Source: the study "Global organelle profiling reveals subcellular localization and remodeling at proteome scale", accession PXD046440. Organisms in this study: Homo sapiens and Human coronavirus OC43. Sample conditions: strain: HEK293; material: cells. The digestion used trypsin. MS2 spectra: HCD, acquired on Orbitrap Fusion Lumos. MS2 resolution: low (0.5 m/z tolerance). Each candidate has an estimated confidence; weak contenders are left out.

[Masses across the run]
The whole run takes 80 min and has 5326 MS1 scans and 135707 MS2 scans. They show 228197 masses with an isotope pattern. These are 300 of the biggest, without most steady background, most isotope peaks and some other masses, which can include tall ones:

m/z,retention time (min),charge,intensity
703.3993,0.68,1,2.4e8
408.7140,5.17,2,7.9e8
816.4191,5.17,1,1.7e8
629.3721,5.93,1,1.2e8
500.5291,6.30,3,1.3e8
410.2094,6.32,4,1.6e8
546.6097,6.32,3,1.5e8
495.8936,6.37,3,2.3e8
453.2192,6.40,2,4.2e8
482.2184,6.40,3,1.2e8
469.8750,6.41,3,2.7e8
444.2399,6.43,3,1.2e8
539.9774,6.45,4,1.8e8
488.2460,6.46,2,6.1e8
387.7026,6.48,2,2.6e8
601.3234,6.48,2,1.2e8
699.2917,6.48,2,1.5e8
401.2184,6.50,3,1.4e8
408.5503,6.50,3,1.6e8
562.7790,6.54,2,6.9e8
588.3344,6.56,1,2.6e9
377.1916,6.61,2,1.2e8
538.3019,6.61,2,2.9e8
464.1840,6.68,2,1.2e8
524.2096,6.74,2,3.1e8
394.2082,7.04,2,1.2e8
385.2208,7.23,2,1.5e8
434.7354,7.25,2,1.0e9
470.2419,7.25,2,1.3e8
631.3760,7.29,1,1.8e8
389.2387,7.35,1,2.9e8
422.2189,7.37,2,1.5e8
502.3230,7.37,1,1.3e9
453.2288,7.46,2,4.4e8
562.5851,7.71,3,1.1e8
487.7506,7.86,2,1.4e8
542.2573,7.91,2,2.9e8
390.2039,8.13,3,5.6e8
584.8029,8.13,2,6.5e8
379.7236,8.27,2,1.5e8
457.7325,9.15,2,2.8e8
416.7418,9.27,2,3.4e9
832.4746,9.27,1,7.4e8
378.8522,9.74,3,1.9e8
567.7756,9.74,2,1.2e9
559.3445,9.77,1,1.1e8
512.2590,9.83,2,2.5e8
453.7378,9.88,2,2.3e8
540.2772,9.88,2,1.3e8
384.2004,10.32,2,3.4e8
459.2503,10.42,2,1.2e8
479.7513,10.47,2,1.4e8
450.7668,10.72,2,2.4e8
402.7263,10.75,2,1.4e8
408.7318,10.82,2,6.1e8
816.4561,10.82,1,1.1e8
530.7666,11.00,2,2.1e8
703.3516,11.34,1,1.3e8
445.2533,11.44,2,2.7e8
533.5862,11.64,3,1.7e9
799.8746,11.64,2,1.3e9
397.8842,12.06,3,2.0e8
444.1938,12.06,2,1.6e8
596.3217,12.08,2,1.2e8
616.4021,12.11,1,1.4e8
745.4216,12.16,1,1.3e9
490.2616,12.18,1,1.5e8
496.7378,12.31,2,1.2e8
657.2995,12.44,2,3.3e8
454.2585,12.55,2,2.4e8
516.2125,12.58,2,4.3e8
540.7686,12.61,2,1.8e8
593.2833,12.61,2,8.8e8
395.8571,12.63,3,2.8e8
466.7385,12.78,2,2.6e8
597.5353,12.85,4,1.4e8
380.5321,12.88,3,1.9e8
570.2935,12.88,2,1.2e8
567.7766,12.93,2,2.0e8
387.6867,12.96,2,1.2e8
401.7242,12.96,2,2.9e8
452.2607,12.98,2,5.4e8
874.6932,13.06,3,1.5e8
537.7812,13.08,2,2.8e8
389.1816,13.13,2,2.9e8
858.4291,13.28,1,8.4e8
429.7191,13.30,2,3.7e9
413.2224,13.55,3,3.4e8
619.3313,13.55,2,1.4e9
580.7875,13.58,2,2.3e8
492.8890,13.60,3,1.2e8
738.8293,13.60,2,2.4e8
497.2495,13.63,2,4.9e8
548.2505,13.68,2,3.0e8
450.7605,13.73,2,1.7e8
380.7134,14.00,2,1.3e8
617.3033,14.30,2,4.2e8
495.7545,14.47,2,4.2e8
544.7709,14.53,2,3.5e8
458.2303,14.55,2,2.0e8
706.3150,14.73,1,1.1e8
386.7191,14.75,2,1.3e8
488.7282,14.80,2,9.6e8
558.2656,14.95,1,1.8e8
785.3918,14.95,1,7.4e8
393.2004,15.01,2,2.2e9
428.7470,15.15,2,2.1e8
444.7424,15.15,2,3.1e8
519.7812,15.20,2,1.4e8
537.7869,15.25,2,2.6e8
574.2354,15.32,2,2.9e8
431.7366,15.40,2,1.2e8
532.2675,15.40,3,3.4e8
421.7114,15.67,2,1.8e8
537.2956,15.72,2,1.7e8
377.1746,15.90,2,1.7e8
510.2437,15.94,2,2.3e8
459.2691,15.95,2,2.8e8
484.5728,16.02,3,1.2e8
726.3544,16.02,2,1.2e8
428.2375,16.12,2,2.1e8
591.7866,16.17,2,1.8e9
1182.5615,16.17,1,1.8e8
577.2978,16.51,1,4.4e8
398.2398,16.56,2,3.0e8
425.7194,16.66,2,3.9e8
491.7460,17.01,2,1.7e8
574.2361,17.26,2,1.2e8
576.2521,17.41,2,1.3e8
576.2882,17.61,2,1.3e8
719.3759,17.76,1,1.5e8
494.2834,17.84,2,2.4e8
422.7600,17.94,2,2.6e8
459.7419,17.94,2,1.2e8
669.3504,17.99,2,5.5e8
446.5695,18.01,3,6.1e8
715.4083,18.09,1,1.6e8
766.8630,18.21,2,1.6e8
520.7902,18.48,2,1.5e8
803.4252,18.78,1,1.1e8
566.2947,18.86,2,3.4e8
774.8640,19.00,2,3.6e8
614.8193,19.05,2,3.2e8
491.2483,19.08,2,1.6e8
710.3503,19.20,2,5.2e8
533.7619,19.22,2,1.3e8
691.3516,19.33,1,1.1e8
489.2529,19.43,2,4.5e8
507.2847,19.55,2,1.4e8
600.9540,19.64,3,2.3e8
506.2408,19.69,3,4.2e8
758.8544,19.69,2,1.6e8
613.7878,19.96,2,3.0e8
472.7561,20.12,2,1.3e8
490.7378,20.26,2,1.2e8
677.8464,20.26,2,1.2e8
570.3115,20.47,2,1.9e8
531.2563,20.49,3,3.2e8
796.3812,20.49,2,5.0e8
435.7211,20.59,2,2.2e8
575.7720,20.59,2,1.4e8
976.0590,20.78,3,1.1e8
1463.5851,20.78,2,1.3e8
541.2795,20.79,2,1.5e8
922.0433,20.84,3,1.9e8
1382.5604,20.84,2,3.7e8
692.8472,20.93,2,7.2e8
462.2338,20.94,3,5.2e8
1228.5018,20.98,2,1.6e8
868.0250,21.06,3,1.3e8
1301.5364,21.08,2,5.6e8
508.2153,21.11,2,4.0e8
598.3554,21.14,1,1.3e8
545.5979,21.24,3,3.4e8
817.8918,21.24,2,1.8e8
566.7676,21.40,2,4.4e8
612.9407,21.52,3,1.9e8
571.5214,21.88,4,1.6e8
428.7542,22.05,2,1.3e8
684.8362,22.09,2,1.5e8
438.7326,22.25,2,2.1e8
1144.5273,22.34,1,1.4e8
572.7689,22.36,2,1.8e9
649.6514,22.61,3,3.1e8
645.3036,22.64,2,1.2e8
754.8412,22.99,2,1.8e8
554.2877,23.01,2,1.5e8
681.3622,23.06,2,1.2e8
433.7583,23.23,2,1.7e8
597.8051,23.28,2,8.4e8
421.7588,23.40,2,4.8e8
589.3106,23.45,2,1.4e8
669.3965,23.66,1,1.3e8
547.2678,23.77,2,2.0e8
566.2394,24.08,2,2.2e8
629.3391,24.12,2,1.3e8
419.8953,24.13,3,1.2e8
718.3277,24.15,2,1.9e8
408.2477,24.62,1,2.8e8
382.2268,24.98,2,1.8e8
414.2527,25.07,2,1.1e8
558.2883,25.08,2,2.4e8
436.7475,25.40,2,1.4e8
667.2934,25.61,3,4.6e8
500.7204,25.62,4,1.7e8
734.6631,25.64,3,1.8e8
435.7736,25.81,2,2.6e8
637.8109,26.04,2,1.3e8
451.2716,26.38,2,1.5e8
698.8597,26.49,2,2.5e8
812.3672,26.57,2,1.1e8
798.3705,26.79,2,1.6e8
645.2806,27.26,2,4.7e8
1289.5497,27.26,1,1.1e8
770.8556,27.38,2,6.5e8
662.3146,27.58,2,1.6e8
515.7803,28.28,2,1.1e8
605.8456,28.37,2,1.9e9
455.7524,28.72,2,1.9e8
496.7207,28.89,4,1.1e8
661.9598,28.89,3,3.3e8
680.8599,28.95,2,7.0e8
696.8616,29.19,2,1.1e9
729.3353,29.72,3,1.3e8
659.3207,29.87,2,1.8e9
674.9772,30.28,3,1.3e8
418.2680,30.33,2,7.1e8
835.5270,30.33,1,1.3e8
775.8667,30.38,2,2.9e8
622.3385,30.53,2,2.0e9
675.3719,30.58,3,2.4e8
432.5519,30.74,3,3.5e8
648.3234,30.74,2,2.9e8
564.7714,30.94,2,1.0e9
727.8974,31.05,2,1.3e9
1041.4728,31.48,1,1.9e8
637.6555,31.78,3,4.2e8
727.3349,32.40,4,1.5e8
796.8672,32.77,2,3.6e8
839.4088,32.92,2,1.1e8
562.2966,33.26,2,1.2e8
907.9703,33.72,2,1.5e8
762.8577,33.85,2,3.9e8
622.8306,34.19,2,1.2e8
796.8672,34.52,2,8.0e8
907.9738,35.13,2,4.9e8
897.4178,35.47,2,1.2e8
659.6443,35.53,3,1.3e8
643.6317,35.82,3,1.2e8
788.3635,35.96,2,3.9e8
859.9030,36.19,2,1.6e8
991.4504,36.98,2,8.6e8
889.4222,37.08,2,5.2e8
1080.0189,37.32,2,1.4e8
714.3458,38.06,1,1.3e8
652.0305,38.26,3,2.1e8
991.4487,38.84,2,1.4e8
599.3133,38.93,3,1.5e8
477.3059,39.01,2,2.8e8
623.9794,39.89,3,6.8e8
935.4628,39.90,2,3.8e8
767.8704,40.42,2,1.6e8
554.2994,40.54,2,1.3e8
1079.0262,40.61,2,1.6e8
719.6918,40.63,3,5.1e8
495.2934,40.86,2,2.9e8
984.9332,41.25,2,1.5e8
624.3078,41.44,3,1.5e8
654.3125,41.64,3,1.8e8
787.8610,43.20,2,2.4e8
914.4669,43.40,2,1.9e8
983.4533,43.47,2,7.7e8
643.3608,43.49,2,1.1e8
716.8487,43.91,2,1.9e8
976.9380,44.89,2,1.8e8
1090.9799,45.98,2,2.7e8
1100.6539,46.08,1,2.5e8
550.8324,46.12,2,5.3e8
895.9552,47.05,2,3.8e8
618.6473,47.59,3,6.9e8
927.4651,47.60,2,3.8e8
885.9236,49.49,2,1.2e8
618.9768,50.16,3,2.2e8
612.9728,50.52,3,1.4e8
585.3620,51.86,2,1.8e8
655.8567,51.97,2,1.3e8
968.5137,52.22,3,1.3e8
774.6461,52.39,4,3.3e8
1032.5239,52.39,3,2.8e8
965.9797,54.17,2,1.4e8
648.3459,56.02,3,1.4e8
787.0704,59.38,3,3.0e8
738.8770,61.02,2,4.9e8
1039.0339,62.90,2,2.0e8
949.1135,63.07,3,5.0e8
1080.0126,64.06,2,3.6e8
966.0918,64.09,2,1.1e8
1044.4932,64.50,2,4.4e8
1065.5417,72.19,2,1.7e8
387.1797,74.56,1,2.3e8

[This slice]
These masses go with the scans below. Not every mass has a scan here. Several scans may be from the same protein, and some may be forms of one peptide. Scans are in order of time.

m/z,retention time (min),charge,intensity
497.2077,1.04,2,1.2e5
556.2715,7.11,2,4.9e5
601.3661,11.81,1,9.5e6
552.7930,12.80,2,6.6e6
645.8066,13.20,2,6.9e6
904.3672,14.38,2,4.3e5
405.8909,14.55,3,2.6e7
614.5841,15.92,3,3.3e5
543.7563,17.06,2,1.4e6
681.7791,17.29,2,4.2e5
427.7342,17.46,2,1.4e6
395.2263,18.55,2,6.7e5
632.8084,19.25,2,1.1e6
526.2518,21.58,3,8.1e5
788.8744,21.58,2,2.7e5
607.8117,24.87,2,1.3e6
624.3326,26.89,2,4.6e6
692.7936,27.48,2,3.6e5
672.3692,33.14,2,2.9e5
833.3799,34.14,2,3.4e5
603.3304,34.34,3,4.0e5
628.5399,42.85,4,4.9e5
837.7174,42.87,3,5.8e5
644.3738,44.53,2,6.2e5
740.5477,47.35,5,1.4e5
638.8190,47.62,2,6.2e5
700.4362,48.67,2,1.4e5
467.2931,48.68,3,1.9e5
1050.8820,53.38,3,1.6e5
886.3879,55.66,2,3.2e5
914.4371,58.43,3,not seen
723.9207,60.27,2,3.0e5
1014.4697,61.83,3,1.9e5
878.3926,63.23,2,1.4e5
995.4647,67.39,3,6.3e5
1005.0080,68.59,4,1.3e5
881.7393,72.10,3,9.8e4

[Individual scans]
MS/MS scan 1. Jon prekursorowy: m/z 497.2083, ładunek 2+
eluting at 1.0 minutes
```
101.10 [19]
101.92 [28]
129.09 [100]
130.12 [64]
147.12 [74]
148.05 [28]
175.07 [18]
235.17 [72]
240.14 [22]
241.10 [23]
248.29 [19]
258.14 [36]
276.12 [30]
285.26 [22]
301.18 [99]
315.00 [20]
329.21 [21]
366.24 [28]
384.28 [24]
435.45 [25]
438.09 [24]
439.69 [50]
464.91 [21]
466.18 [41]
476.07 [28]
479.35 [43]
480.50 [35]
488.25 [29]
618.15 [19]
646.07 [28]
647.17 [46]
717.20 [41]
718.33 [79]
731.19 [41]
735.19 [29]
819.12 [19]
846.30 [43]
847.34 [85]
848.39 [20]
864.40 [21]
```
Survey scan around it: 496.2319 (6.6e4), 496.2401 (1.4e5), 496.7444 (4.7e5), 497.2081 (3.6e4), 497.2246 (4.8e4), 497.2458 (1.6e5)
Annotation: nothing assigned
Proposed sequence: unknown

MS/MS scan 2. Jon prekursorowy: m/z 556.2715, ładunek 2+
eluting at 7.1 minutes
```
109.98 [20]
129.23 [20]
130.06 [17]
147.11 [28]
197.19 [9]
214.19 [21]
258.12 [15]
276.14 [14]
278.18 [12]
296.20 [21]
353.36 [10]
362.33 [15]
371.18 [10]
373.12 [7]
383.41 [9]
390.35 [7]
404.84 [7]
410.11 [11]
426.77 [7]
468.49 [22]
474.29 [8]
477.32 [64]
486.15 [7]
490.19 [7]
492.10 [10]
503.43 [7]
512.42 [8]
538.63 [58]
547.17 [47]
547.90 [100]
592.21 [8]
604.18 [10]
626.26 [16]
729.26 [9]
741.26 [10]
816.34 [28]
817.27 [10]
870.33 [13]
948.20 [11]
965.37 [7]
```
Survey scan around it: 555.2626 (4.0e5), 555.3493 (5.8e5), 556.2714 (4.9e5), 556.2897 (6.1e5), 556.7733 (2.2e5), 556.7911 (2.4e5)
Annotation: imm H (109.98) | y1 (147.11) | y2-H2O (258.12) | y2 (276.14) | b3-H2O (278.18) | b3 (296.20) | b7^2+ (362.33) | y3-H2O (371.18) | b9-H2O^2+ (474.29) | y8^2+ (477.32) | y4 (486.15) | precursor-H2O^2+ (547.17) | b6 (626.26) | y6 (729.26) | y7 (816.34) | y7 M+1 (817.27) | b9 (965.37)
Proposed sequence: SAHSENPLEK, 99%

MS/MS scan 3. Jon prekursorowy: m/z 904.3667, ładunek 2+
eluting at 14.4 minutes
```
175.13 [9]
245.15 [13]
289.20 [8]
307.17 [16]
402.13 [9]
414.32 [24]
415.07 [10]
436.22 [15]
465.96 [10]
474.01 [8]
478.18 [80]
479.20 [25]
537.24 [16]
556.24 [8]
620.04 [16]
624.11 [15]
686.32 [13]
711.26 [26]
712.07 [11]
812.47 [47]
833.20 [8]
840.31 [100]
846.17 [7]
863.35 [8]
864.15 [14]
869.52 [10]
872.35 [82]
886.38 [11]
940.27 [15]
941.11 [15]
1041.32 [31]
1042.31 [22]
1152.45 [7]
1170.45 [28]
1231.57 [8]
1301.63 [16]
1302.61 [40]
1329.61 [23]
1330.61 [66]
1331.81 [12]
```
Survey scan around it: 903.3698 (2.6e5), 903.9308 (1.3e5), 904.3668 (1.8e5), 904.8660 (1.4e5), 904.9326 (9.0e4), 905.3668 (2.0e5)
Annotation: y1 (175.13) | y2 (289.20) | y3 (436.22) | b4-NH3 (474.01) | y4 (537.24) | b5-H2O (620.04) | y5 (624.11) | y6 (711.26) | y6 M+1 (712.07) | y7 (812.47) | y14^2+ (840.31) | y8 (940.27) | y9 (1041.32) | y9 M+1 (1042.31) | y10-H2O (1152.45) | y10 (1170.45)
Proposed sequence: ESC(cam)NM(ox)ETQTSSTFNR, 99%

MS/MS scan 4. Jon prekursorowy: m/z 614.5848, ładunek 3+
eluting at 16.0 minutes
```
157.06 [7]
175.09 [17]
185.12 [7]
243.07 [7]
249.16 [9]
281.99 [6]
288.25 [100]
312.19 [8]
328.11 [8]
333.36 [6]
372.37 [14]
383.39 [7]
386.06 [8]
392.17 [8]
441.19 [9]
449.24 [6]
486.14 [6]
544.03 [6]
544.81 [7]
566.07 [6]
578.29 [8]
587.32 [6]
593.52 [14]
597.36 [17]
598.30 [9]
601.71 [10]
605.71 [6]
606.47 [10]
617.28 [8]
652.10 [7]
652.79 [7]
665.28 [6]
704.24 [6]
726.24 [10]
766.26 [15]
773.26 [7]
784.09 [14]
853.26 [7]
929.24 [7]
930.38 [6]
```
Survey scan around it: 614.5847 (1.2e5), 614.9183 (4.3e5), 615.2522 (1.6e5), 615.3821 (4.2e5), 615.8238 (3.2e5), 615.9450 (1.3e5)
Annotation: y1 (175.09) | a2 (249.16) | y2 (312.19) | b3 (392.17) | y3 (441.19) | y4 (578.29) | y10^2+ (601.71) | y11^2+ (652.79) | y5 (665.28) | y12^2+ (726.24) | y6 or b13^2+ (766.26)
Proposed sequence: M(ox)EDFTDSAYTSHEHR, 99%

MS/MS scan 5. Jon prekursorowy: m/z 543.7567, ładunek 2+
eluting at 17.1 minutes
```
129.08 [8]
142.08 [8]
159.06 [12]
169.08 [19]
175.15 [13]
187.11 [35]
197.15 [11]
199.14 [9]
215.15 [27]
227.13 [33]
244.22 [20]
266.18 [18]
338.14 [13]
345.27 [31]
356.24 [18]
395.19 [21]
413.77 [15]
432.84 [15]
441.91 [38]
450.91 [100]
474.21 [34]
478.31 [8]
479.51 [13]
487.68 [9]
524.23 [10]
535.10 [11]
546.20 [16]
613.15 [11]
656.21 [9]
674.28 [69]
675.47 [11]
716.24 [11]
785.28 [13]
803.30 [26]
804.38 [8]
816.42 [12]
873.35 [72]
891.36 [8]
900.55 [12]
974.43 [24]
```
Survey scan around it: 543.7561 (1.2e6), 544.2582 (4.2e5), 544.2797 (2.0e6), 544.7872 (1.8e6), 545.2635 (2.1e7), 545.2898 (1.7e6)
Annotation: a2 (159.06) | b2-H2O (169.08) | y1 (175.15) | b2 (187.11) | b3-H2O (266.18) | y3 (345.27) | b4-H2O (395.19) | y8-H2O^2+ (441.91) | y8^2+ (450.91) | y4 (474.21) | y9^2+ (479.51) | b5-H2O (524.23) | precursor-H2O^2+ (535.10) | b6 (613.15) | y6 (674.28) | y6 M+1 (675.47) | y7 (803.30) | y7 M+1 (804.38) | y8 (900.55)
Proposed sequence: EGPEEAEGLR, 99%

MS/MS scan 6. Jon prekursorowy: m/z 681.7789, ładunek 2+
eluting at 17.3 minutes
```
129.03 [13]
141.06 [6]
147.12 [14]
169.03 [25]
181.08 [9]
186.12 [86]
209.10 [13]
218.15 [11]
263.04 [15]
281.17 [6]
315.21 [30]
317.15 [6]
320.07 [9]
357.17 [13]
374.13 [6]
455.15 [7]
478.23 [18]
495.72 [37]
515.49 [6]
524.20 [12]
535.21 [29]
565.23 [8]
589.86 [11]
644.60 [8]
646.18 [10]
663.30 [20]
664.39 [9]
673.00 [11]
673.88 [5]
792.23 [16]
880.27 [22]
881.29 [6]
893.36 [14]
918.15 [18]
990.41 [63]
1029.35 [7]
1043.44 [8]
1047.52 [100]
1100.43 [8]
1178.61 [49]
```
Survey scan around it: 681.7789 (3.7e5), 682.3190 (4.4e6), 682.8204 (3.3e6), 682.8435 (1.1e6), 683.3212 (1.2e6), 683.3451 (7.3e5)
Annotation: y1-H2O (129.03) | y1 (147.12) | y2 (218.15) | b2 (263.04) | y3 (315.21) | b3 (320.07) | a4 (455.15) | y4 (478.23) | y5 (565.23) | precursor-H2O^2+ (673.00) | y8 (880.27) | y8 M+1 (881.29) | y9 (1043.44) | y10 (1100.43)
Proposed sequence: M(ox)DGYGEESYPAK, 99%

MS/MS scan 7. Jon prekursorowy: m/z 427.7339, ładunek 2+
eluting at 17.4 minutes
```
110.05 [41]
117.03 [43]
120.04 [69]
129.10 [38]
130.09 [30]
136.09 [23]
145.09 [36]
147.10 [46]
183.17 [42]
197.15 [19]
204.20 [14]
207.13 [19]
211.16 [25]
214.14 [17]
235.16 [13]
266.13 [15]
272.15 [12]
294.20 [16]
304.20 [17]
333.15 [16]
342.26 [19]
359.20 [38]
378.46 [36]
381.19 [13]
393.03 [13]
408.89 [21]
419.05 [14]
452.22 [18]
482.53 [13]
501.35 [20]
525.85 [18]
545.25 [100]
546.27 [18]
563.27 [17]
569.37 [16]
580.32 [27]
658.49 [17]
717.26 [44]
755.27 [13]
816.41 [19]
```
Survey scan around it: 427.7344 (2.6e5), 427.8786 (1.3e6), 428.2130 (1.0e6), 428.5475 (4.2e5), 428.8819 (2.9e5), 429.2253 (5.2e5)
Annotation: y1-H2O (129.10) | y1 (147.10) | b2 (197.15) | y2 (204.20) | y3 (333.15) | y7^2+ (378.46) | precursor-H2O^2+ (419.05) | y5 (545.25) | y5 M+1 (546.27) | y6 (658.49) | y7 (755.27)
Proposed sequence: VPLPDEGK, 99%

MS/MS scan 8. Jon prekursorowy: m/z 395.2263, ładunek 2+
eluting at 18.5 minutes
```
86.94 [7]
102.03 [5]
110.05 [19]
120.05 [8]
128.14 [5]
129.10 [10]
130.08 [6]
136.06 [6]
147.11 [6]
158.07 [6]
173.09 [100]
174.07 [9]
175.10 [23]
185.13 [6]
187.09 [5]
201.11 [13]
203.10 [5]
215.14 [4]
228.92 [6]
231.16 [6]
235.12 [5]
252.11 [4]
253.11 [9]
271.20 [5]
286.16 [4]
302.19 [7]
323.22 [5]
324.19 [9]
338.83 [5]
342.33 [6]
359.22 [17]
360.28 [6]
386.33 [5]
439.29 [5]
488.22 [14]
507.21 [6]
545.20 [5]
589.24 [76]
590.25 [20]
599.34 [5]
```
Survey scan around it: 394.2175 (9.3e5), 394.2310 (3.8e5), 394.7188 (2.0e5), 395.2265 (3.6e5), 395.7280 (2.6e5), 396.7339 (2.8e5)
Annotation: y1-NH3 (158.07) | a2 (173.09) | y1 (175.10) | b2 (201.11) | y2-NH3 (271.20) | b3 (302.19) | y3 (359.22) | y3 M+1 (360.28) | y4 (488.22) | y5 (589.24) | y5 M+1 (590.25)
Proposed sequence: SITEALR, 98%

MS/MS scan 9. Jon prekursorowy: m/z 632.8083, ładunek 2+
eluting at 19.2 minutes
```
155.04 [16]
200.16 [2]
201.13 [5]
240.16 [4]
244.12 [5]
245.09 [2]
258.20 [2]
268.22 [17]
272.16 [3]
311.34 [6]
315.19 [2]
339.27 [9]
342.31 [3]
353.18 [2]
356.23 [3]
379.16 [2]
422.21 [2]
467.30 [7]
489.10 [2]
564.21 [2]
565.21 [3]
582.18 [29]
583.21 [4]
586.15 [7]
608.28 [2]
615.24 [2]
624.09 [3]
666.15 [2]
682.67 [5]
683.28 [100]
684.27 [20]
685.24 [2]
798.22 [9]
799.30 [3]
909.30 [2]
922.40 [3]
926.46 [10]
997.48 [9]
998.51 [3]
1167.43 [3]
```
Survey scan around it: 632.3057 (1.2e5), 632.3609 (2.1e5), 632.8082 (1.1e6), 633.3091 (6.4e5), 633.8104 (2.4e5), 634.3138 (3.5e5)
Annotation: b2 (155.04) | a3 (240.16) | b3 (268.22) | y2 (272.16) | a4 (311.34) | b4 (339.27) | y6^2+ (342.31) | b5 (467.30) | y4 (489.10) | b6-H2O (564.21) | b6-NH3 (565.21) | b6 (582.18) | b6 M+1 (583.21) | y5 (586.15) | y6-NH3 (666.15) | y6 (683.28) | y6 M+1 (684.27) | y7 (798.22) | y7 M+1 (799.30) | y8-NH3 (909.30) | y8 (926.46) | y9 (997.48) | y9 M+1 (998.51) | y11 (1167.43)
Proposed sequence: PGLAQDPPGC(cam)PR, 99%

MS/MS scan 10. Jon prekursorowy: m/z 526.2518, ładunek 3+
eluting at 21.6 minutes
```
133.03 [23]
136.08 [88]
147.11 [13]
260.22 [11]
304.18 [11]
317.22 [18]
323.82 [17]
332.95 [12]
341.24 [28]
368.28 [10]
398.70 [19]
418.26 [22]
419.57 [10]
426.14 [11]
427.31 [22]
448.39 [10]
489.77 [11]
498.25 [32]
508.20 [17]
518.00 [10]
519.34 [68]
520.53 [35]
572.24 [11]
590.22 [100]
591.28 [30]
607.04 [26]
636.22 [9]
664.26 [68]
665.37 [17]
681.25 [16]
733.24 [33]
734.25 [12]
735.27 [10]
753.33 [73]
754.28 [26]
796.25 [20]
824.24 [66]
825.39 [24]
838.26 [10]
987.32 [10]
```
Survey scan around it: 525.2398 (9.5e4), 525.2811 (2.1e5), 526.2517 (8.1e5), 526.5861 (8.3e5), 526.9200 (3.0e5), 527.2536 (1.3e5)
Annotation: imm Y (136.08) | y1 (147.11) | y2 (260.22) | b2 (304.18) | y3 (317.22) | b6^2+ (332.95) | y7-H2O^2+ (368.28) | y4 (418.26) | y8-H2O^2+ (448.39) | y5 (519.34) | y6 (590.22) | y6 M+1 (591.28) | b6 (664.26) | b6 M+1 (665.37) | y7 (753.33) | y7 M+1 (754.28) | b7 (824.24) | b7 M+1 (825.39) | b8 (987.32)
Proposed sequence: FRTDSGC(cam)YATTGLK, 99%

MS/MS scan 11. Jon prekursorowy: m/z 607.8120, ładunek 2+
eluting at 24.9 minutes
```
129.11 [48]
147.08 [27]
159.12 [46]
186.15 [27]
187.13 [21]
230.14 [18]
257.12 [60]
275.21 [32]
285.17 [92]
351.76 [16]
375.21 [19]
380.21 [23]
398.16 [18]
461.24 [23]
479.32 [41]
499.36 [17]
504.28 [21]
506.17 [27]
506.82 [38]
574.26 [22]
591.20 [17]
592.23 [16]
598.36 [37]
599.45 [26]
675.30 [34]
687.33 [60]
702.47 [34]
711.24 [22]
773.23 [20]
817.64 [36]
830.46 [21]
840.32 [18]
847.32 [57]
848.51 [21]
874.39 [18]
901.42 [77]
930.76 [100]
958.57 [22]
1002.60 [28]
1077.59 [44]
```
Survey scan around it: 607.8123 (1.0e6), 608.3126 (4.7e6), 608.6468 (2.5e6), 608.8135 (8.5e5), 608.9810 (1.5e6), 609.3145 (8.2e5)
Annotation: y1-H2O (129.11) | y1 (147.08) | a2 (257.12) | b2 (285.17) | y3 (375.21) | b3-H2O (380.21) | b3 (398.16) | a4 (499.36) | y4 (504.28) | b5 (598.36) | b6 (711.24) | y7 (817.64) | b7 (840.32) | y8 (930.76) | y9 (1077.59)
Proposed sequence: HFLEAIENNK, 99%

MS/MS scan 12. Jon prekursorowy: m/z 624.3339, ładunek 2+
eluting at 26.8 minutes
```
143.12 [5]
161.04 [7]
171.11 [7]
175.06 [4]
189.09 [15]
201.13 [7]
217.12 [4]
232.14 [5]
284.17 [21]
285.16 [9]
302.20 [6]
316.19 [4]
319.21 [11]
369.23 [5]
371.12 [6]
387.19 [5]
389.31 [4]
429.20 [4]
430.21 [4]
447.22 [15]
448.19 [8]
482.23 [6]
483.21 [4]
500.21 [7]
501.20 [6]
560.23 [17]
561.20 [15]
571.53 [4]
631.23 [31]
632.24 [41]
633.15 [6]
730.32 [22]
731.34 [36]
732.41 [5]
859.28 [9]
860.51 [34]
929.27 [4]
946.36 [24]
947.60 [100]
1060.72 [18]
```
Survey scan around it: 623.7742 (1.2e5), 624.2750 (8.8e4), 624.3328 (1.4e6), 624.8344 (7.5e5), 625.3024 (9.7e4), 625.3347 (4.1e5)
Annotation: nothing assigned
Proposed sequence: no reliable match

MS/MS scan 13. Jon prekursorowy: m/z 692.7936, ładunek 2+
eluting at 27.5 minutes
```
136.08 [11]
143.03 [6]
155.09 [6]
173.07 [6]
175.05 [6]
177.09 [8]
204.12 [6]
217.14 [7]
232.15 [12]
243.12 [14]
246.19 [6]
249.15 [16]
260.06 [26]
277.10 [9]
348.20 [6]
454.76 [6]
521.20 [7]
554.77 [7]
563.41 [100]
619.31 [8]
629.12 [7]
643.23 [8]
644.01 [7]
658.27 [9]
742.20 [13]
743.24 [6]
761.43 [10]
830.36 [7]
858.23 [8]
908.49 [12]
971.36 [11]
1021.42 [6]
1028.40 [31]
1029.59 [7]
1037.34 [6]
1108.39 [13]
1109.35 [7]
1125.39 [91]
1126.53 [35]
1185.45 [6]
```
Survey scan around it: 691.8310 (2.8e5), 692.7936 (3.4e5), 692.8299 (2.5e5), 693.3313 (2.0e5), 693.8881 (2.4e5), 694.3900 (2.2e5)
Annotation: imm Y (136.08) | y1 (175.05) | a2 (232.15) | b2 (260.06) | y10^2+ (563.41) | y4 (629.12) | b7 (643.23) | y5 (742.20) | y5 M+1 (743.24) | y8 (971.36) | y9 (1028.40) | y9 M+1 (1029.59) | y10-NH3 (1108.39) | y10-NH3 M+1 (1109.35) | y10 (1125.39) | y10 M+1 (1126.53)
Proposed sequence: VC(cam)PGGGDIC(cam)MYR, 99%

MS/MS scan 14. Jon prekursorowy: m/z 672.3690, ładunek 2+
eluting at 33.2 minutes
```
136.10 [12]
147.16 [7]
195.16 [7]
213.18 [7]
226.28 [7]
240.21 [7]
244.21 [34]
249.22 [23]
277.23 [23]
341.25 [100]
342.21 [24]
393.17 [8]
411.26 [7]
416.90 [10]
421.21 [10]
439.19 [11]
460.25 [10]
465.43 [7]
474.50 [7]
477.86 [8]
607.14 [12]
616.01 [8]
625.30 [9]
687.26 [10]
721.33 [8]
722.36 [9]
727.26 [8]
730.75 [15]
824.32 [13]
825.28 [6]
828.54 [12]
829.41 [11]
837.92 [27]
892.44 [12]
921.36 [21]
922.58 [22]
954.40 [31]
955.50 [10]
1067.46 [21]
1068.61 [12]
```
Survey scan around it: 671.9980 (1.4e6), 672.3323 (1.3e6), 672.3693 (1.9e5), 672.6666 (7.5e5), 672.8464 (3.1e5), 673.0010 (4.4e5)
Annotation: imm Y (136.10) | b3 (240.21) | y5-NH3 (625.30) | y7 (892.44)
Proposed sequence: PAALVYSQPEIR, 30%; else another sequence or form, 70%

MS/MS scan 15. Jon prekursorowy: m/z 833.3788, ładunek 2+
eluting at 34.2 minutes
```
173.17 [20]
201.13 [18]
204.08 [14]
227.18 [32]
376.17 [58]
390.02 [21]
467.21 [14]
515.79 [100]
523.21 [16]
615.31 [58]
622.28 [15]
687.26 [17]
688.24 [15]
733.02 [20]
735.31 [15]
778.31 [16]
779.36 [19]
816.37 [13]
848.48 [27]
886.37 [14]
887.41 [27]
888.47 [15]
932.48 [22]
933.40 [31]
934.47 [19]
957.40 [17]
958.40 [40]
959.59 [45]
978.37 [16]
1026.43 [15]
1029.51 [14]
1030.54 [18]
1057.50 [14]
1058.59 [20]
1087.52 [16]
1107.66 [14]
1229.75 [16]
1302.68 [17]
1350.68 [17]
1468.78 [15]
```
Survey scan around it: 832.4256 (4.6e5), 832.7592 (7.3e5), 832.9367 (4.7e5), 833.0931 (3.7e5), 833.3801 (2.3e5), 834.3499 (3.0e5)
Annotation: y4 (523.21) | y5 (622.28) | y6 (735.31) | y8 (978.37) | b8-H2O (1026.43) | y9 (1107.66) | y11 (1350.68)
Proposed sequence: WEDQENEIVQYGR, 90%

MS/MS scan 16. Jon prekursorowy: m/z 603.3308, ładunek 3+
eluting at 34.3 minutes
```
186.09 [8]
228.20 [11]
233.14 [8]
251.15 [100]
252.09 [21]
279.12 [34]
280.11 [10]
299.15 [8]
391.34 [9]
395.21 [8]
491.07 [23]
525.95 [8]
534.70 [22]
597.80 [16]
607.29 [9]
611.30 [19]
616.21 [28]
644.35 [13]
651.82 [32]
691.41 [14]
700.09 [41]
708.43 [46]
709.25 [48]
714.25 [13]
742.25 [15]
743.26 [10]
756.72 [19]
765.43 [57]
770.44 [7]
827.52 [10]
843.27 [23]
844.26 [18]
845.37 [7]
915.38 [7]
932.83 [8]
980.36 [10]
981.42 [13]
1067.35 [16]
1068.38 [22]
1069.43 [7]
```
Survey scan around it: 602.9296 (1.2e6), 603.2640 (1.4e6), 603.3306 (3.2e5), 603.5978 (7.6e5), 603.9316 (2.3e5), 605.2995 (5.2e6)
Annotation: nothing assigned
Proposed sequence: no confident match

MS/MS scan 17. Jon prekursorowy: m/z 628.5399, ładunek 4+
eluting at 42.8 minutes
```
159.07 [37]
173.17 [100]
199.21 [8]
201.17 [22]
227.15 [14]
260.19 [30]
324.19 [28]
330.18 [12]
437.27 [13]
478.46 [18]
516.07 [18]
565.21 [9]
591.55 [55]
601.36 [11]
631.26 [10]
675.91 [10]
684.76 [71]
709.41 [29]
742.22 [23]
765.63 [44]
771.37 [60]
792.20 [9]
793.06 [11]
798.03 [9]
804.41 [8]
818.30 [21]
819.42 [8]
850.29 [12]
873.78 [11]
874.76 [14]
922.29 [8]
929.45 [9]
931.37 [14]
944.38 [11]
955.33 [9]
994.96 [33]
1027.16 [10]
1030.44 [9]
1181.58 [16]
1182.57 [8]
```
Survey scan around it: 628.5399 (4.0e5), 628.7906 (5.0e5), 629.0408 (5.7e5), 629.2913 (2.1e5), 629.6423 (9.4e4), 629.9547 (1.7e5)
Annotation: imm W (159.07) | a2 (173.17) | b2 (201.17) | y2 (260.19) | y8^2+ (478.46) | y10^2+ (591.55) | y5 (601.36) | y11^2+ (684.76) | y17^3+ (709.41) | y12^2+ (742.22) | y18^3+ (771.37) | y13^2+ (792.20) | y19^3+ (804.41) | y7 (818.30) | y7 M+1 (819.42) | y14^2+ (873.78) | y8 (955.33) | y10 (1181.58) | y10 M+1 (1182.57)
Proposed sequence: TVWHLQYTDWPEHGC(cam)PEDLK, 99%

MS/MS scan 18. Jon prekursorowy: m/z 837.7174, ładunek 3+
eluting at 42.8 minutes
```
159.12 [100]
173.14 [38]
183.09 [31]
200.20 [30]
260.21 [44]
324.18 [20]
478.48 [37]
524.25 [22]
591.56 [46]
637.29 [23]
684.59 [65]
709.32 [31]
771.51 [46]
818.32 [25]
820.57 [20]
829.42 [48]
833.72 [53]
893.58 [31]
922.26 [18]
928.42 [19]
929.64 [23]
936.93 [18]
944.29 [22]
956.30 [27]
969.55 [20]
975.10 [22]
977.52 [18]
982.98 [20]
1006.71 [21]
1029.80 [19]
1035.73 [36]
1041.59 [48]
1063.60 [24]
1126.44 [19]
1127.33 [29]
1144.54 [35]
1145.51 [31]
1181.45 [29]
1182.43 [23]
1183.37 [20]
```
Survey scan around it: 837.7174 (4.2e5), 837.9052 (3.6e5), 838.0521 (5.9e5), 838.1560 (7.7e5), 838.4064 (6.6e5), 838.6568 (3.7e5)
The same neutral mass as scan 17, in a different charge state and at about the same time. Shared peaks include that scan's y2, y7, y10, y10^2+, y11^2+ and y17^3+.
Annotation: imm W (159.12) | a2 (173.14) | b2-H2O (183.09) | y2 (260.21) | b4 (524.25) | y10^2+ (591.56) | b5 (637.29) | y11^2+ (684.59) | y17^3+ (709.32) | y7 (818.32) | b7 (928.42) | b15^2+ (956.30) | b18^2+ or b9-H2O (1126.44) | b9 (1144.54) | b9 M+1 (1145.51) | y10 (1181.45) | y10 M+1 (1182.43)
Proposed sequence: TVWHLQYTDWPEHGC(cam)PEDLK, 99%

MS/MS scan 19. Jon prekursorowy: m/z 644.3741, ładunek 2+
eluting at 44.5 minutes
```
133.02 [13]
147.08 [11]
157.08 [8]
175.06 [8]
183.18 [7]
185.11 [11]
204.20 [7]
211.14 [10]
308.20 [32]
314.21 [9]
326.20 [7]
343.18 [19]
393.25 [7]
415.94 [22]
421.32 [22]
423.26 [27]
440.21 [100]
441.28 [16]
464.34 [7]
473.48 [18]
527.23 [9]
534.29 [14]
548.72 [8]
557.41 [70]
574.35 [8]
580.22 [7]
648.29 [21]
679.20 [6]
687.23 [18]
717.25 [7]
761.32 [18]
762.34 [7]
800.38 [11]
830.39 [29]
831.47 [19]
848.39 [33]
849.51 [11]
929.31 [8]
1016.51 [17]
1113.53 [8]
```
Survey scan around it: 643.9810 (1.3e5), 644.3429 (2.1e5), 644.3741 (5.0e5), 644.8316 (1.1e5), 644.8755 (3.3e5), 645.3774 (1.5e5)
Annotation: y1 (133.02) | b3 (308.20) | y3-NH3 (326.20) | y3 (343.18) | a4 (393.25) | b4 (421.32) | y4-NH3 (423.26) | y4 (440.21) | y4 M+1 (441.28) | b9-H2O^2+ (464.34) | b9^2+ (473.48) | y5 (527.23) | b5 (534.29) | b6 (648.29) | b7 (761.32) | b7 M+1 (762.34) | b8-H2O (830.39) | b8 (848.39) | b8 M+1 (849.51)
Proposed sequence: VAHILNISPPLN, 99%

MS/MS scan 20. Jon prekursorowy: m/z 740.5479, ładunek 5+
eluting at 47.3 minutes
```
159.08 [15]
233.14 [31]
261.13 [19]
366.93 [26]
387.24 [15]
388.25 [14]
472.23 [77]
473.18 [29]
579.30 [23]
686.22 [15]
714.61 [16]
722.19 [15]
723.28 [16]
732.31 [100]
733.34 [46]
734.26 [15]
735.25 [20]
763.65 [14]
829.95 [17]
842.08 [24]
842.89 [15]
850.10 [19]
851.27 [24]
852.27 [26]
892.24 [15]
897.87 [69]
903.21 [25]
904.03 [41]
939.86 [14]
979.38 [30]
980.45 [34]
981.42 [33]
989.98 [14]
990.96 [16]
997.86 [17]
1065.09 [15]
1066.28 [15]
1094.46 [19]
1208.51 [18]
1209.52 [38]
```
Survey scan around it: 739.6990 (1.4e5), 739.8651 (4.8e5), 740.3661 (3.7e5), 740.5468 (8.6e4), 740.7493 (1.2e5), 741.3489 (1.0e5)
Annotation: y6^2+ (366.93) | y4 (472.23) | y4 M+1 (473.18) | b5 (579.30) | b13^2+ (686.22) | y6 (732.31) | y6 M+1 (733.34) | b16^2+ (851.27) | b25^3+ (903.21) | b27^3+ (989.98) | b22-H2O^2+ (1209.52)
Proposed sequence: EHAQLPSPAAAHC(cam)PFSLSYSFHSPSPYPYPAER, 90%

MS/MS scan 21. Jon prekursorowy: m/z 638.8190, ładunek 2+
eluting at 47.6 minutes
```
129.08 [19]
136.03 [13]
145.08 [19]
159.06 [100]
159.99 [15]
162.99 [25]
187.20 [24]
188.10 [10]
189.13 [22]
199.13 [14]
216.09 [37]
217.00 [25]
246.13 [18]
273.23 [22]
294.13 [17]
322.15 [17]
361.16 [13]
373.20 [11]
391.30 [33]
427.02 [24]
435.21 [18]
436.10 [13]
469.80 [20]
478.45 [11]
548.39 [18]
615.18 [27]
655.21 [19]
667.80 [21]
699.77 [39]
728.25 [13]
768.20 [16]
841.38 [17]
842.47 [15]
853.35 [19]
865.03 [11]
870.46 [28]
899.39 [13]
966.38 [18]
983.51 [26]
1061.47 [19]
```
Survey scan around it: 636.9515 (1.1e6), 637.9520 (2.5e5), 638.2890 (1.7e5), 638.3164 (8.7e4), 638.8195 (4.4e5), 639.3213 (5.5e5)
Annotation: imm Y (136.03) | y2-H2O (145.08) | y2 (162.99) | b2-NH3 (199.13) | b2 (216.09) | b3 (273.23) | y3 (294.13) | b7-H2O^2+ (391.30) | y5 (478.45) | y6 (615.18) | y7 (728.25) | y8 (841.38) | b8-NH3 (853.35) | b8 (870.46) | b9-NH3 (966.38) | b9 (983.51) | y10 (1061.47)
Proposed sequence: TNGYLIHALMGS, 99%

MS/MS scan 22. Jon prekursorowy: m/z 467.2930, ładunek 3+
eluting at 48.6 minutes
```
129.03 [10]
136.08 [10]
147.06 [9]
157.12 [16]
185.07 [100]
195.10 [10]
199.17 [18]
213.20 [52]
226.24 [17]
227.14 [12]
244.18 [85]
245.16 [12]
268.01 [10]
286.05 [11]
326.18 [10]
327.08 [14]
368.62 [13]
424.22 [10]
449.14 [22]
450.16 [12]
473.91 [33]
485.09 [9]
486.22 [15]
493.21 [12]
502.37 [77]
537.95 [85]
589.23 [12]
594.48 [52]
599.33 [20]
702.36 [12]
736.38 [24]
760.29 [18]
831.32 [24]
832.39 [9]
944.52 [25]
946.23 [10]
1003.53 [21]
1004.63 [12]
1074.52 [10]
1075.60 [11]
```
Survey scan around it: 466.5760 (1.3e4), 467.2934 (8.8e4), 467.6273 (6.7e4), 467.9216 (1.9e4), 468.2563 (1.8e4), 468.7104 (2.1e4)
Annotation: y1-H2O (129.03) | y1 (147.06) | a2 (185.07) | b2-H2O (195.10) | b4^2+ (199.17) | b2 (213.20) | y2 (244.18) | b3 (326.18) | y6^2+ (368.62) | y8^2+ (473.91) | y4 (486.22) | y9-H2O^2+ (493.21) | y9^2+ (502.37) | y10^2+ (537.95) | y11^2+ (594.48) | y5 (599.33) | y6 (736.38) | y9 (1003.53) | y9 M+1 (1004.63) | y10 (1074.52)
Proposed sequence: VLLAGPLHILEPK, 99%

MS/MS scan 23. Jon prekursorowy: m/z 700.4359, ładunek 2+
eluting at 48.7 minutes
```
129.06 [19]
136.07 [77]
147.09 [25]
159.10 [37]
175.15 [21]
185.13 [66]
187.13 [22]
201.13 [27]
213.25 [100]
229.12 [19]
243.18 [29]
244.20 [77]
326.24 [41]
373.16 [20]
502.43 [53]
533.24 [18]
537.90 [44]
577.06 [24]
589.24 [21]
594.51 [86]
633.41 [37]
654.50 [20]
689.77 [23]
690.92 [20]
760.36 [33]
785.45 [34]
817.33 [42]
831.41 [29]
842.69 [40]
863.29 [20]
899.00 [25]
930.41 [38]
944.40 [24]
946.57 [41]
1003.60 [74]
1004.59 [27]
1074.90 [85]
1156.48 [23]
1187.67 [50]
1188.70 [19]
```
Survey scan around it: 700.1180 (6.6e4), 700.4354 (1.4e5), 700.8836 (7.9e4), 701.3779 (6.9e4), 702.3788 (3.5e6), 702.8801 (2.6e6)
Same neutral mass as scan 22, in a different charge state and at about the same time. Recurring here: scan 22's b2, b3, y1, y2, y9, y9^2+, y10^2+ and y11^2+.
Annotation: y1-H2O (129.06) | y1 (147.09) | a2 (185.13) | b2 (213.25) | y2 (244.20) | b3 (326.24) | y3 (373.16) | y9^2+ (502.43) | y10^2+ (537.90) | y11^2+ (594.51) | y8 (946.57) | y9 (1003.60) | y9 M+1 (1004.59) | y11 (1187.67) | y11 M+1 (1188.70)
Proposed sequence: VLLAGPLHILEPK, 99%

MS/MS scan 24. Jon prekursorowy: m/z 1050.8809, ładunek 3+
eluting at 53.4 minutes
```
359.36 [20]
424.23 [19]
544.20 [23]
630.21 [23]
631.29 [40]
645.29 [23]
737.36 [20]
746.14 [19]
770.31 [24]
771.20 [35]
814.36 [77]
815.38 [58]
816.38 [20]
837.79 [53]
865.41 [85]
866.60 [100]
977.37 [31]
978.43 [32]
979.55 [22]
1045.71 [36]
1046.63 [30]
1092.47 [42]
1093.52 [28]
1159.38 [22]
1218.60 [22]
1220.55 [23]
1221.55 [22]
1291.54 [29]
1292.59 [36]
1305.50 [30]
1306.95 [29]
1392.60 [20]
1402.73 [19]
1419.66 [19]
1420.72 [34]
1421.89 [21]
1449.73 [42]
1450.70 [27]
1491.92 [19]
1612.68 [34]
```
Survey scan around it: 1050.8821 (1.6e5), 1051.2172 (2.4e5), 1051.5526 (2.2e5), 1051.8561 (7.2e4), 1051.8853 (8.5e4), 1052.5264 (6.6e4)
Annotation: y6^2+ (359.36) | a4 or b9-H2O^2+ (424.23) | y5 (630.21) | b15-NH3^2+ or b15-H2O^2+ (737.36) | b15^2+ (746.14) | y7 (814.36) | b9 (865.41) | b17^2+ or y15^2+ (866.60) | y8 (977.37) | y9 (1092.47) | y9 M+1 (1093.52) | y10 (1220.55) | y10 M+1 (1221.55) | y11 (1291.54) | b14-NH3 or y12-NH3 (1402.73) | y12 (1419.66) | y27^2+ (1449.73)
Proposed sequence: RPVVGAVSVPELTNAQLQAQDYPSPNIMR, 90%

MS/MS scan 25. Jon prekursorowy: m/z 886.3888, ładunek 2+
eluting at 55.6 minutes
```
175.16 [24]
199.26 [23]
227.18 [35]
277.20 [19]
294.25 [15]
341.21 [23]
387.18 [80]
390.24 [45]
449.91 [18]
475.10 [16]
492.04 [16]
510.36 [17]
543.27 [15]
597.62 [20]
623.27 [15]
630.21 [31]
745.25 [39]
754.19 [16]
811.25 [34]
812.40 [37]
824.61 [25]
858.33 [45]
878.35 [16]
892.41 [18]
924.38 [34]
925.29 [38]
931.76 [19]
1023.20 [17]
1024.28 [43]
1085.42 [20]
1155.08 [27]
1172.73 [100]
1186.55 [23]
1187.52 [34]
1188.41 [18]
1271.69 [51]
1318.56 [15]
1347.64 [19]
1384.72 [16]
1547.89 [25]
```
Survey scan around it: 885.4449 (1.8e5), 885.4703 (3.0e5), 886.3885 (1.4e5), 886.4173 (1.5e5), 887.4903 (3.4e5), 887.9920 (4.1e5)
Annotation: y2-NH3 (277.20) | y2 (294.25) | y5 (623.27) | y6 (754.19) | y7 (811.25) | precursor-NH3^2+ (878.35) | y8 (924.38) | y9 (1023.20) | y10 (1186.55)
Proposed sequence: YGMSM(ox)YVLGMAEEFK, 60%; else YGM(ox)SMYVLGMAEEFK, 25%
The peaks do not settle the modification site.

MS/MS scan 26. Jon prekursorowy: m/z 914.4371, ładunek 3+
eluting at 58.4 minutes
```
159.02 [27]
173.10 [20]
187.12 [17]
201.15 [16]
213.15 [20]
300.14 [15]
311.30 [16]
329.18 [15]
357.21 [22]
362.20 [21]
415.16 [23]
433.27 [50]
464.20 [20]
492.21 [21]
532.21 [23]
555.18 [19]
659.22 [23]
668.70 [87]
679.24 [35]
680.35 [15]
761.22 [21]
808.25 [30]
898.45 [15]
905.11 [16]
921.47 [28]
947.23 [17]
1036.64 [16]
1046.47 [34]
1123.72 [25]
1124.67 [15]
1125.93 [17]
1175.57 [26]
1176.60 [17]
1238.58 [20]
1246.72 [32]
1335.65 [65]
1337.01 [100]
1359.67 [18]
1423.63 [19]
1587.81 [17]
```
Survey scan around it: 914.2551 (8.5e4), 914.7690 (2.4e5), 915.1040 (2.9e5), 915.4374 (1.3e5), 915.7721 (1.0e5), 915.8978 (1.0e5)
Annotation: imm W (159.02) | a2 (187.12) | b3 (329.18) | y3 (362.20) | y4-H2O (415.16) | y4 (433.27) | a4 (464.20) | b4 (492.21) | y5 (532.21) | y12^2+ (668.70) | y6 (679.24) | y6 M+1 (680.35) | b7 (761.22) | y7 (808.25) | y8 (921.47) | y9 (1036.64) | b9 (1046.47) | y10 (1123.72) | y10 M+1 (1124.67) | y21^2+ (1125.93) | b10 (1175.57) | b10 M+1 (1176.60) | y11 (1238.58) | y12 (1335.65)
Proposed sequence: ITNYPTAWVEGSSPDSDLEFVANTK, 99%

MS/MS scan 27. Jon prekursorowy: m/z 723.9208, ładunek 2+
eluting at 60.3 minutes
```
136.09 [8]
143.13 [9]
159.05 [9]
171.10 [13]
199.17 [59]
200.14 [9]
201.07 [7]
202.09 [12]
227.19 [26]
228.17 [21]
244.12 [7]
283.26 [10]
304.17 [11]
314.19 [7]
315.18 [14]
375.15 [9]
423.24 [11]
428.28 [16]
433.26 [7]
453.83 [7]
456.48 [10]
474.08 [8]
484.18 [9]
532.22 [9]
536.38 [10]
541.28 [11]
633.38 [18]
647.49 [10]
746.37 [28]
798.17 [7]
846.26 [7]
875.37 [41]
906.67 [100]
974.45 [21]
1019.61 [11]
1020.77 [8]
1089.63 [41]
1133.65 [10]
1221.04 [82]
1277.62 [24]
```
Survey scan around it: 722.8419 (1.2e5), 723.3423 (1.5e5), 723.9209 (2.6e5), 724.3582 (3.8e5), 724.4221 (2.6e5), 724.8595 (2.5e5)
Annotation: imm Y (136.09) | imm W (159.05) | a2 (199.17) | b2 (227.19) | b3 (314.19) | y3 (423.24) | b4 (428.28) | y7^2+ (453.83) | y4 (536.38) | b5 (541.28) | y7 (906.67) | y8 (1019.61) | y8 M+1 (1020.77) | y9 (1133.65)
Proposed sequence: IISNLPSWIYLK, 99%

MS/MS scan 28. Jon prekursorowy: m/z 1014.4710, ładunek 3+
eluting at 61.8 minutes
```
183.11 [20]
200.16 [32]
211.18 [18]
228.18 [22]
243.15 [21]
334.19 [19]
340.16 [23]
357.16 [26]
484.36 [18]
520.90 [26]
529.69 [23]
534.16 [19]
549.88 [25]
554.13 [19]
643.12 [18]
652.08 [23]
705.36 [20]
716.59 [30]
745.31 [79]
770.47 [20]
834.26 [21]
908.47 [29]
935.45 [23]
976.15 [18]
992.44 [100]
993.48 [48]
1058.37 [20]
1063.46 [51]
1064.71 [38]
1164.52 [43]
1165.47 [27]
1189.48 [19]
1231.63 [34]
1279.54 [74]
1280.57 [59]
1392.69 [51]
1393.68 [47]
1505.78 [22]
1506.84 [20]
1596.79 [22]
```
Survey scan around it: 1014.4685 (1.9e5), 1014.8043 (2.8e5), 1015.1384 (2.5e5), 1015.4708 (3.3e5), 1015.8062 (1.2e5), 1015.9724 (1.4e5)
Annotation: a2 (200.16) | b2-NH3 (211.18) | b2 (228.18) | b3-NH3 (340.16) | b3 (357.16) | y8^2+ (520.90) | b9^2+ (529.69) | b5-NH3 (554.13) | b11^2+ (652.08) | b12^2+ (716.59) | b7 (770.47) | y17^2+ (992.44) | b9 (1058.37) | y18-H2O^2+ (1063.46) | b10 (1189.48)
Proposed sequence: QVEVDAQQC(cam)MLEILDTAGTEQFTAM(cam)R, 20%; else QVEVDAQQC(cam)MLEILD(cam)TAGTEQFTAMR, 5%; else another sequence or form, 75%
The peaks do not settle the modification site.

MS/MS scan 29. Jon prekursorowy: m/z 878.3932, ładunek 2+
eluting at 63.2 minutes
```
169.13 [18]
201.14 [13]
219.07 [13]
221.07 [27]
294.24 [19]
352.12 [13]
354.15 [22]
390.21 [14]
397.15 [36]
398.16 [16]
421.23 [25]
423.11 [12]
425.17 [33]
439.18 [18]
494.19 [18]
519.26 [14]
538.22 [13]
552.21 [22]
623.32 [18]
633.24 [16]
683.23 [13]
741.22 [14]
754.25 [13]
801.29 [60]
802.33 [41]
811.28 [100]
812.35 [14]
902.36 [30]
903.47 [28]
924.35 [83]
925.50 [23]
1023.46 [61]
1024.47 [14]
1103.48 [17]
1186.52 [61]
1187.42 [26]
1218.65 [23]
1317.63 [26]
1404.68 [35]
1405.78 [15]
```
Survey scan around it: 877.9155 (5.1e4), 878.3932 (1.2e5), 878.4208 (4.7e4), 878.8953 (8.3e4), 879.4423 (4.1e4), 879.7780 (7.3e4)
Annotation: b2 (221.07) | y2 (294.24) | b3 (352.12) | y7-H2O^2+ (397.15) | b4-H2O (421.23) | y3 (423.11) | b4 (439.18) | y4 or b5-H2O (552.21) | y5 (623.32) | y6 (754.25) | y7 (811.28) | y7 M+1 (812.35) | y8 (924.35) | y8 M+1 (925.50) | y9 (1023.46) | y9 M+1 (1024.47) | y10 (1186.52) | y10 M+1 (1187.42) | y11 (1317.63) | y12 (1404.68) | y12 M+1 (1405.78)
Proposed sequence: YGMSMYVLGMAEEFK, 99%

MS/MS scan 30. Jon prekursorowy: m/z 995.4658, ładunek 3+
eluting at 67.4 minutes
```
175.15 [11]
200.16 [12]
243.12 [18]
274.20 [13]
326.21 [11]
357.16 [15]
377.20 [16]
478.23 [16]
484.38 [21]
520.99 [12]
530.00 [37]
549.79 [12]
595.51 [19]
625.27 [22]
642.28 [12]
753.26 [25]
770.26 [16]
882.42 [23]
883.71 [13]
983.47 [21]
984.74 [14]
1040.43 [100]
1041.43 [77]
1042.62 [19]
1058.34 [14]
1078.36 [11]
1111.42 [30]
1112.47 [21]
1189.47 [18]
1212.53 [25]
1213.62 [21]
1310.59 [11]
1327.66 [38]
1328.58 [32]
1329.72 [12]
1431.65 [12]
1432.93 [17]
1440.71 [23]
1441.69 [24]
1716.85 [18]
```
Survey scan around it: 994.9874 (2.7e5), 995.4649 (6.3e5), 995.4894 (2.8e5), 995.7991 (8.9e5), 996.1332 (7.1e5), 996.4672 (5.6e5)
Annotation: y1 (175.15) | a2 (200.16) | b3 (357.16) | y3 (377.20) | y4 (478.23) | y9^2+ (520.99) | b9^2+ (530.00) | y5 (625.27) | b6 (642.28) | y6 (753.26) | b7 (770.26) | y7 (882.42) | y8 (983.47) | y9 (1040.43) | y9 M+1 (1041.43) | b9 (1058.34) | y10 (1111.42) | y10 M+1 (1112.47) | b10 (1189.47) | y11 (1212.53) | y11 M+1 (1213.62) | y12-NH3 (1310.59) | y12 (1327.66) | y12 M+1 (1328.58) | b12 (1431.65) | y13 (1440.71) | y13 M+1 (1441.69)
Proposed sequence: QVEVDAQQC(cam)MLEILDTAGTEQFTAMR, 99%

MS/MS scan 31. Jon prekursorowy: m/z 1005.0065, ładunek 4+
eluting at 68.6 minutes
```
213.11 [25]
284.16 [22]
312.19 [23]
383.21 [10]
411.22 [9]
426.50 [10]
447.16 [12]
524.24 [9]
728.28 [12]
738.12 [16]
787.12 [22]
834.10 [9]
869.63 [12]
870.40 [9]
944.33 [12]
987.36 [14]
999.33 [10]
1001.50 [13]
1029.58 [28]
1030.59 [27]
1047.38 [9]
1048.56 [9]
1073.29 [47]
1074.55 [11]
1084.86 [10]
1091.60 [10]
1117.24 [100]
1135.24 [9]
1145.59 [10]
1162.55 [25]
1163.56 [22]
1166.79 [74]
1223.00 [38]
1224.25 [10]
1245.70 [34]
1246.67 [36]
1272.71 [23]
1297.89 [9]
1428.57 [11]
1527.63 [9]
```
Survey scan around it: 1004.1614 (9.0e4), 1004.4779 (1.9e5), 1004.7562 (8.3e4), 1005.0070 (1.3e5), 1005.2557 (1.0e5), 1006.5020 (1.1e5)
Annotation: b4 (447.16) | b7 (728.28) | b9 (944.33) | y19^2+ (1001.50) | y21^2+ or b21-H2O^2+ (1073.29) | b10 (1091.60) | y22^2+ (1117.24) | b11 (1162.55) | b11 M+1 (1163.56) | y23^2+ (1166.79) | y24^2+ (1223.00) | y12 (1246.67) | y25^2+ (1272.71) | y28^2+ (1428.57)
Proposed sequence: TVVM(ox)PIASEFAPDVVLVSSGFDAVEGHPTPLGGYN(deam)LSAR, 85%; else another sequence or form, 15%

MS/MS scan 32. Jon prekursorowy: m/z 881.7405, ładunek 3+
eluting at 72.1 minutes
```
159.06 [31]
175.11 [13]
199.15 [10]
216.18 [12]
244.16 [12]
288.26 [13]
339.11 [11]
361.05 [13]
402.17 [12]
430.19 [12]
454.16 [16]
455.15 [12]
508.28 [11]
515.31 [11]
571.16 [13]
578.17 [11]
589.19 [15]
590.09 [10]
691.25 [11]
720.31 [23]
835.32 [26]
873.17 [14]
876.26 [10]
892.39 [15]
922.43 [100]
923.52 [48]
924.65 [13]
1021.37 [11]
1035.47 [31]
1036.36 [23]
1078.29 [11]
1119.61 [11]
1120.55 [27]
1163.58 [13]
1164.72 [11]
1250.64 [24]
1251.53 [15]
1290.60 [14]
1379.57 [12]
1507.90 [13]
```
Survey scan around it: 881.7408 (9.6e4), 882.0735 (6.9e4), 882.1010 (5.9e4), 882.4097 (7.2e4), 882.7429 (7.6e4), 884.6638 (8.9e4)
Annotation: imm W (159.06) | y1 (175.11) | a2 (216.18) | b2 (244.16) | y2 (288.26) | b3-H2O (339.11) | b4-H2O (454.16) | b5 (571.16) | y5 (589.19) | y6 (720.31) | y7 (835.32) | y8 (922.43) | y8 M+1 (923.52) | y9 (1035.47) | y9 M+1 (1036.36) | b9 (1078.29) | y10 (1163.58) | y10 M+1 (1164.72) | y11 (1250.64) | y11 M+1 (1251.53) | y12 (1379.57)
Proposed sequence: ENLDVFC(cam)EAWESQISDMSTLLR, 99%

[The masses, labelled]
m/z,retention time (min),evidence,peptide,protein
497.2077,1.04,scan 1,unknown,-
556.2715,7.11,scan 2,SAHSENPLEK,OFD1
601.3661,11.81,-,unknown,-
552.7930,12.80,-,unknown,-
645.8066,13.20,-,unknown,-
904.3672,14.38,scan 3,ESC(cam)NM(ox)ETQTSSTFNR,OFD1
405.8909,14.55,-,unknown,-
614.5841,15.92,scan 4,M(ox)EDFTDSAYTSHEHR,CTNNAL1
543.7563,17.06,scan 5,EGPEEAEGLR,PTPN21
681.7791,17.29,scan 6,M(ox)DGYGEESYPAK,PTPN21
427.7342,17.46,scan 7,VPLPDEGK,PTPN21
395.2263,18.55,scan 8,SITEALR,OFD1
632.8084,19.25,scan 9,PGLAQDPPGC(cam)PR,PTPN21
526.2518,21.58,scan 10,FRTDSGC(cam)YATTGLK,PTPN21
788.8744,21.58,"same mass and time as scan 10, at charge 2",FRTDSGC(cam)YATTGLK,PTPN21
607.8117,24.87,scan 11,HFLEAIENNK,ZC3H15
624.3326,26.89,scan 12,unknown,-
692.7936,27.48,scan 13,VC(cam)PGGGDIC(cam)MYR,ZC3H15
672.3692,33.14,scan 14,PAALVYSQPEIR (only a guess),"PTPN21, if the peptide is right"
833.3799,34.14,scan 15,WEDQENEIVQYGR,CTNNAL1
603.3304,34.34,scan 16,unknown,-
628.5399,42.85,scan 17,TVWHLQYTDWPEHGC(cam)PEDLK,PTPN21
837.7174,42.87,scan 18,TVWHLQYTDWPEHGC(cam)PEDLK,PTPN21
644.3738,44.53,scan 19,VAHILNISPPLN,HSDL2
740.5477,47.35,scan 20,EHAQLPSPAAAHC(cam)PFSLSYSFHSPSPYPYPAER,PTPN21
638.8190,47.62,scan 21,TNGYLIHALMGS,HSD17B12
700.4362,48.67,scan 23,VLLAGPLHILEPK,PTPN21
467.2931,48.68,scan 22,VLLAGPLHILEPK,PTPN21
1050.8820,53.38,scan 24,RPVVGAVSVPELTNAQLQAQDYPSPNIMR,PTPN21
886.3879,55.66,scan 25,YGMSM(ox)YVLGMAEEFK (site uncertain),HSDL2
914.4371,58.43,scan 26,ITNYPTAWVEGSSPDSDLEFVANTK,OFD1
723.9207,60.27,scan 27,IISNLPSWIYLK,HSD17B12
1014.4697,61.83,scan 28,QVEVDAQQC(cam)MLEILDTAGTEQFTAM(cam)R (only a guess),"RAP1B (or a close relative), if the peptide is right"
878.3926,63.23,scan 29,YGMSMYVLGMAEEFK,HSDL2
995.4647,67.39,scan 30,QVEVDAQQC(cam)MLEILDTAGTEQFTAMR,RAP1B (or a close relative)
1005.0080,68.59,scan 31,TVVM(ox)PIASEFAPDVVLVSSGFDAVEGHPTPLGGYN(deam)LSAR,HDAC4
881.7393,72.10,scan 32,ENLDVFC(cam)EAWESQISDMSTLLR,CTNNAL1

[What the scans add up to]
- Scans 2, 3, 8 and 26: 4 peptides of Centriole and centriolar satellite protein OFD1 (OFD1, O75665). These scans cover residues 155-169, 323-329, 608-632 and 951-960 of its 1012 residues.
- Scans 4, 15 and 32: 3 peptides of Alpha-catulin (CTNNAL1, Q9UBT7). These scans cover residues 329-343, 499-520 and 586-598 of its 734 residues.
- Scans 5, 6, 7, 9, 10, 17, 18, 20, 22, 23 and 24: 9 peptides of Tyrosine-protein phosphatase non-receptor type 21 (PTPN21, Q16825). These scans cover residues 214-225, 498-559, 685-694, 737-761, 865-872, 1032-1045 and 1056-1075 of its 1174 residues. Scan 14 may belong here too.
- Scans 11 and 13: 2 peptides of Zinc finger CCCH domain-containing protein 15 (ZC3H15, Q8WU90). These scans cover residues 182-191 and 197-208 of its 426 residues.
- Scans 19, 25 and 29: 2 peptides of Hydroxysteroid dehydrogenase-like protein 2 (HSDL2, Q6YN16). These scans cover residues 145-156 and 173-187 of its 418 residues.
- Scans 21 and 27: 2 peptides of Very-long-chain 3-oxoacyl-CoA reductase (HSD17B12, Q53GQ0). These scans cover residues 269-292 of its 312 residues.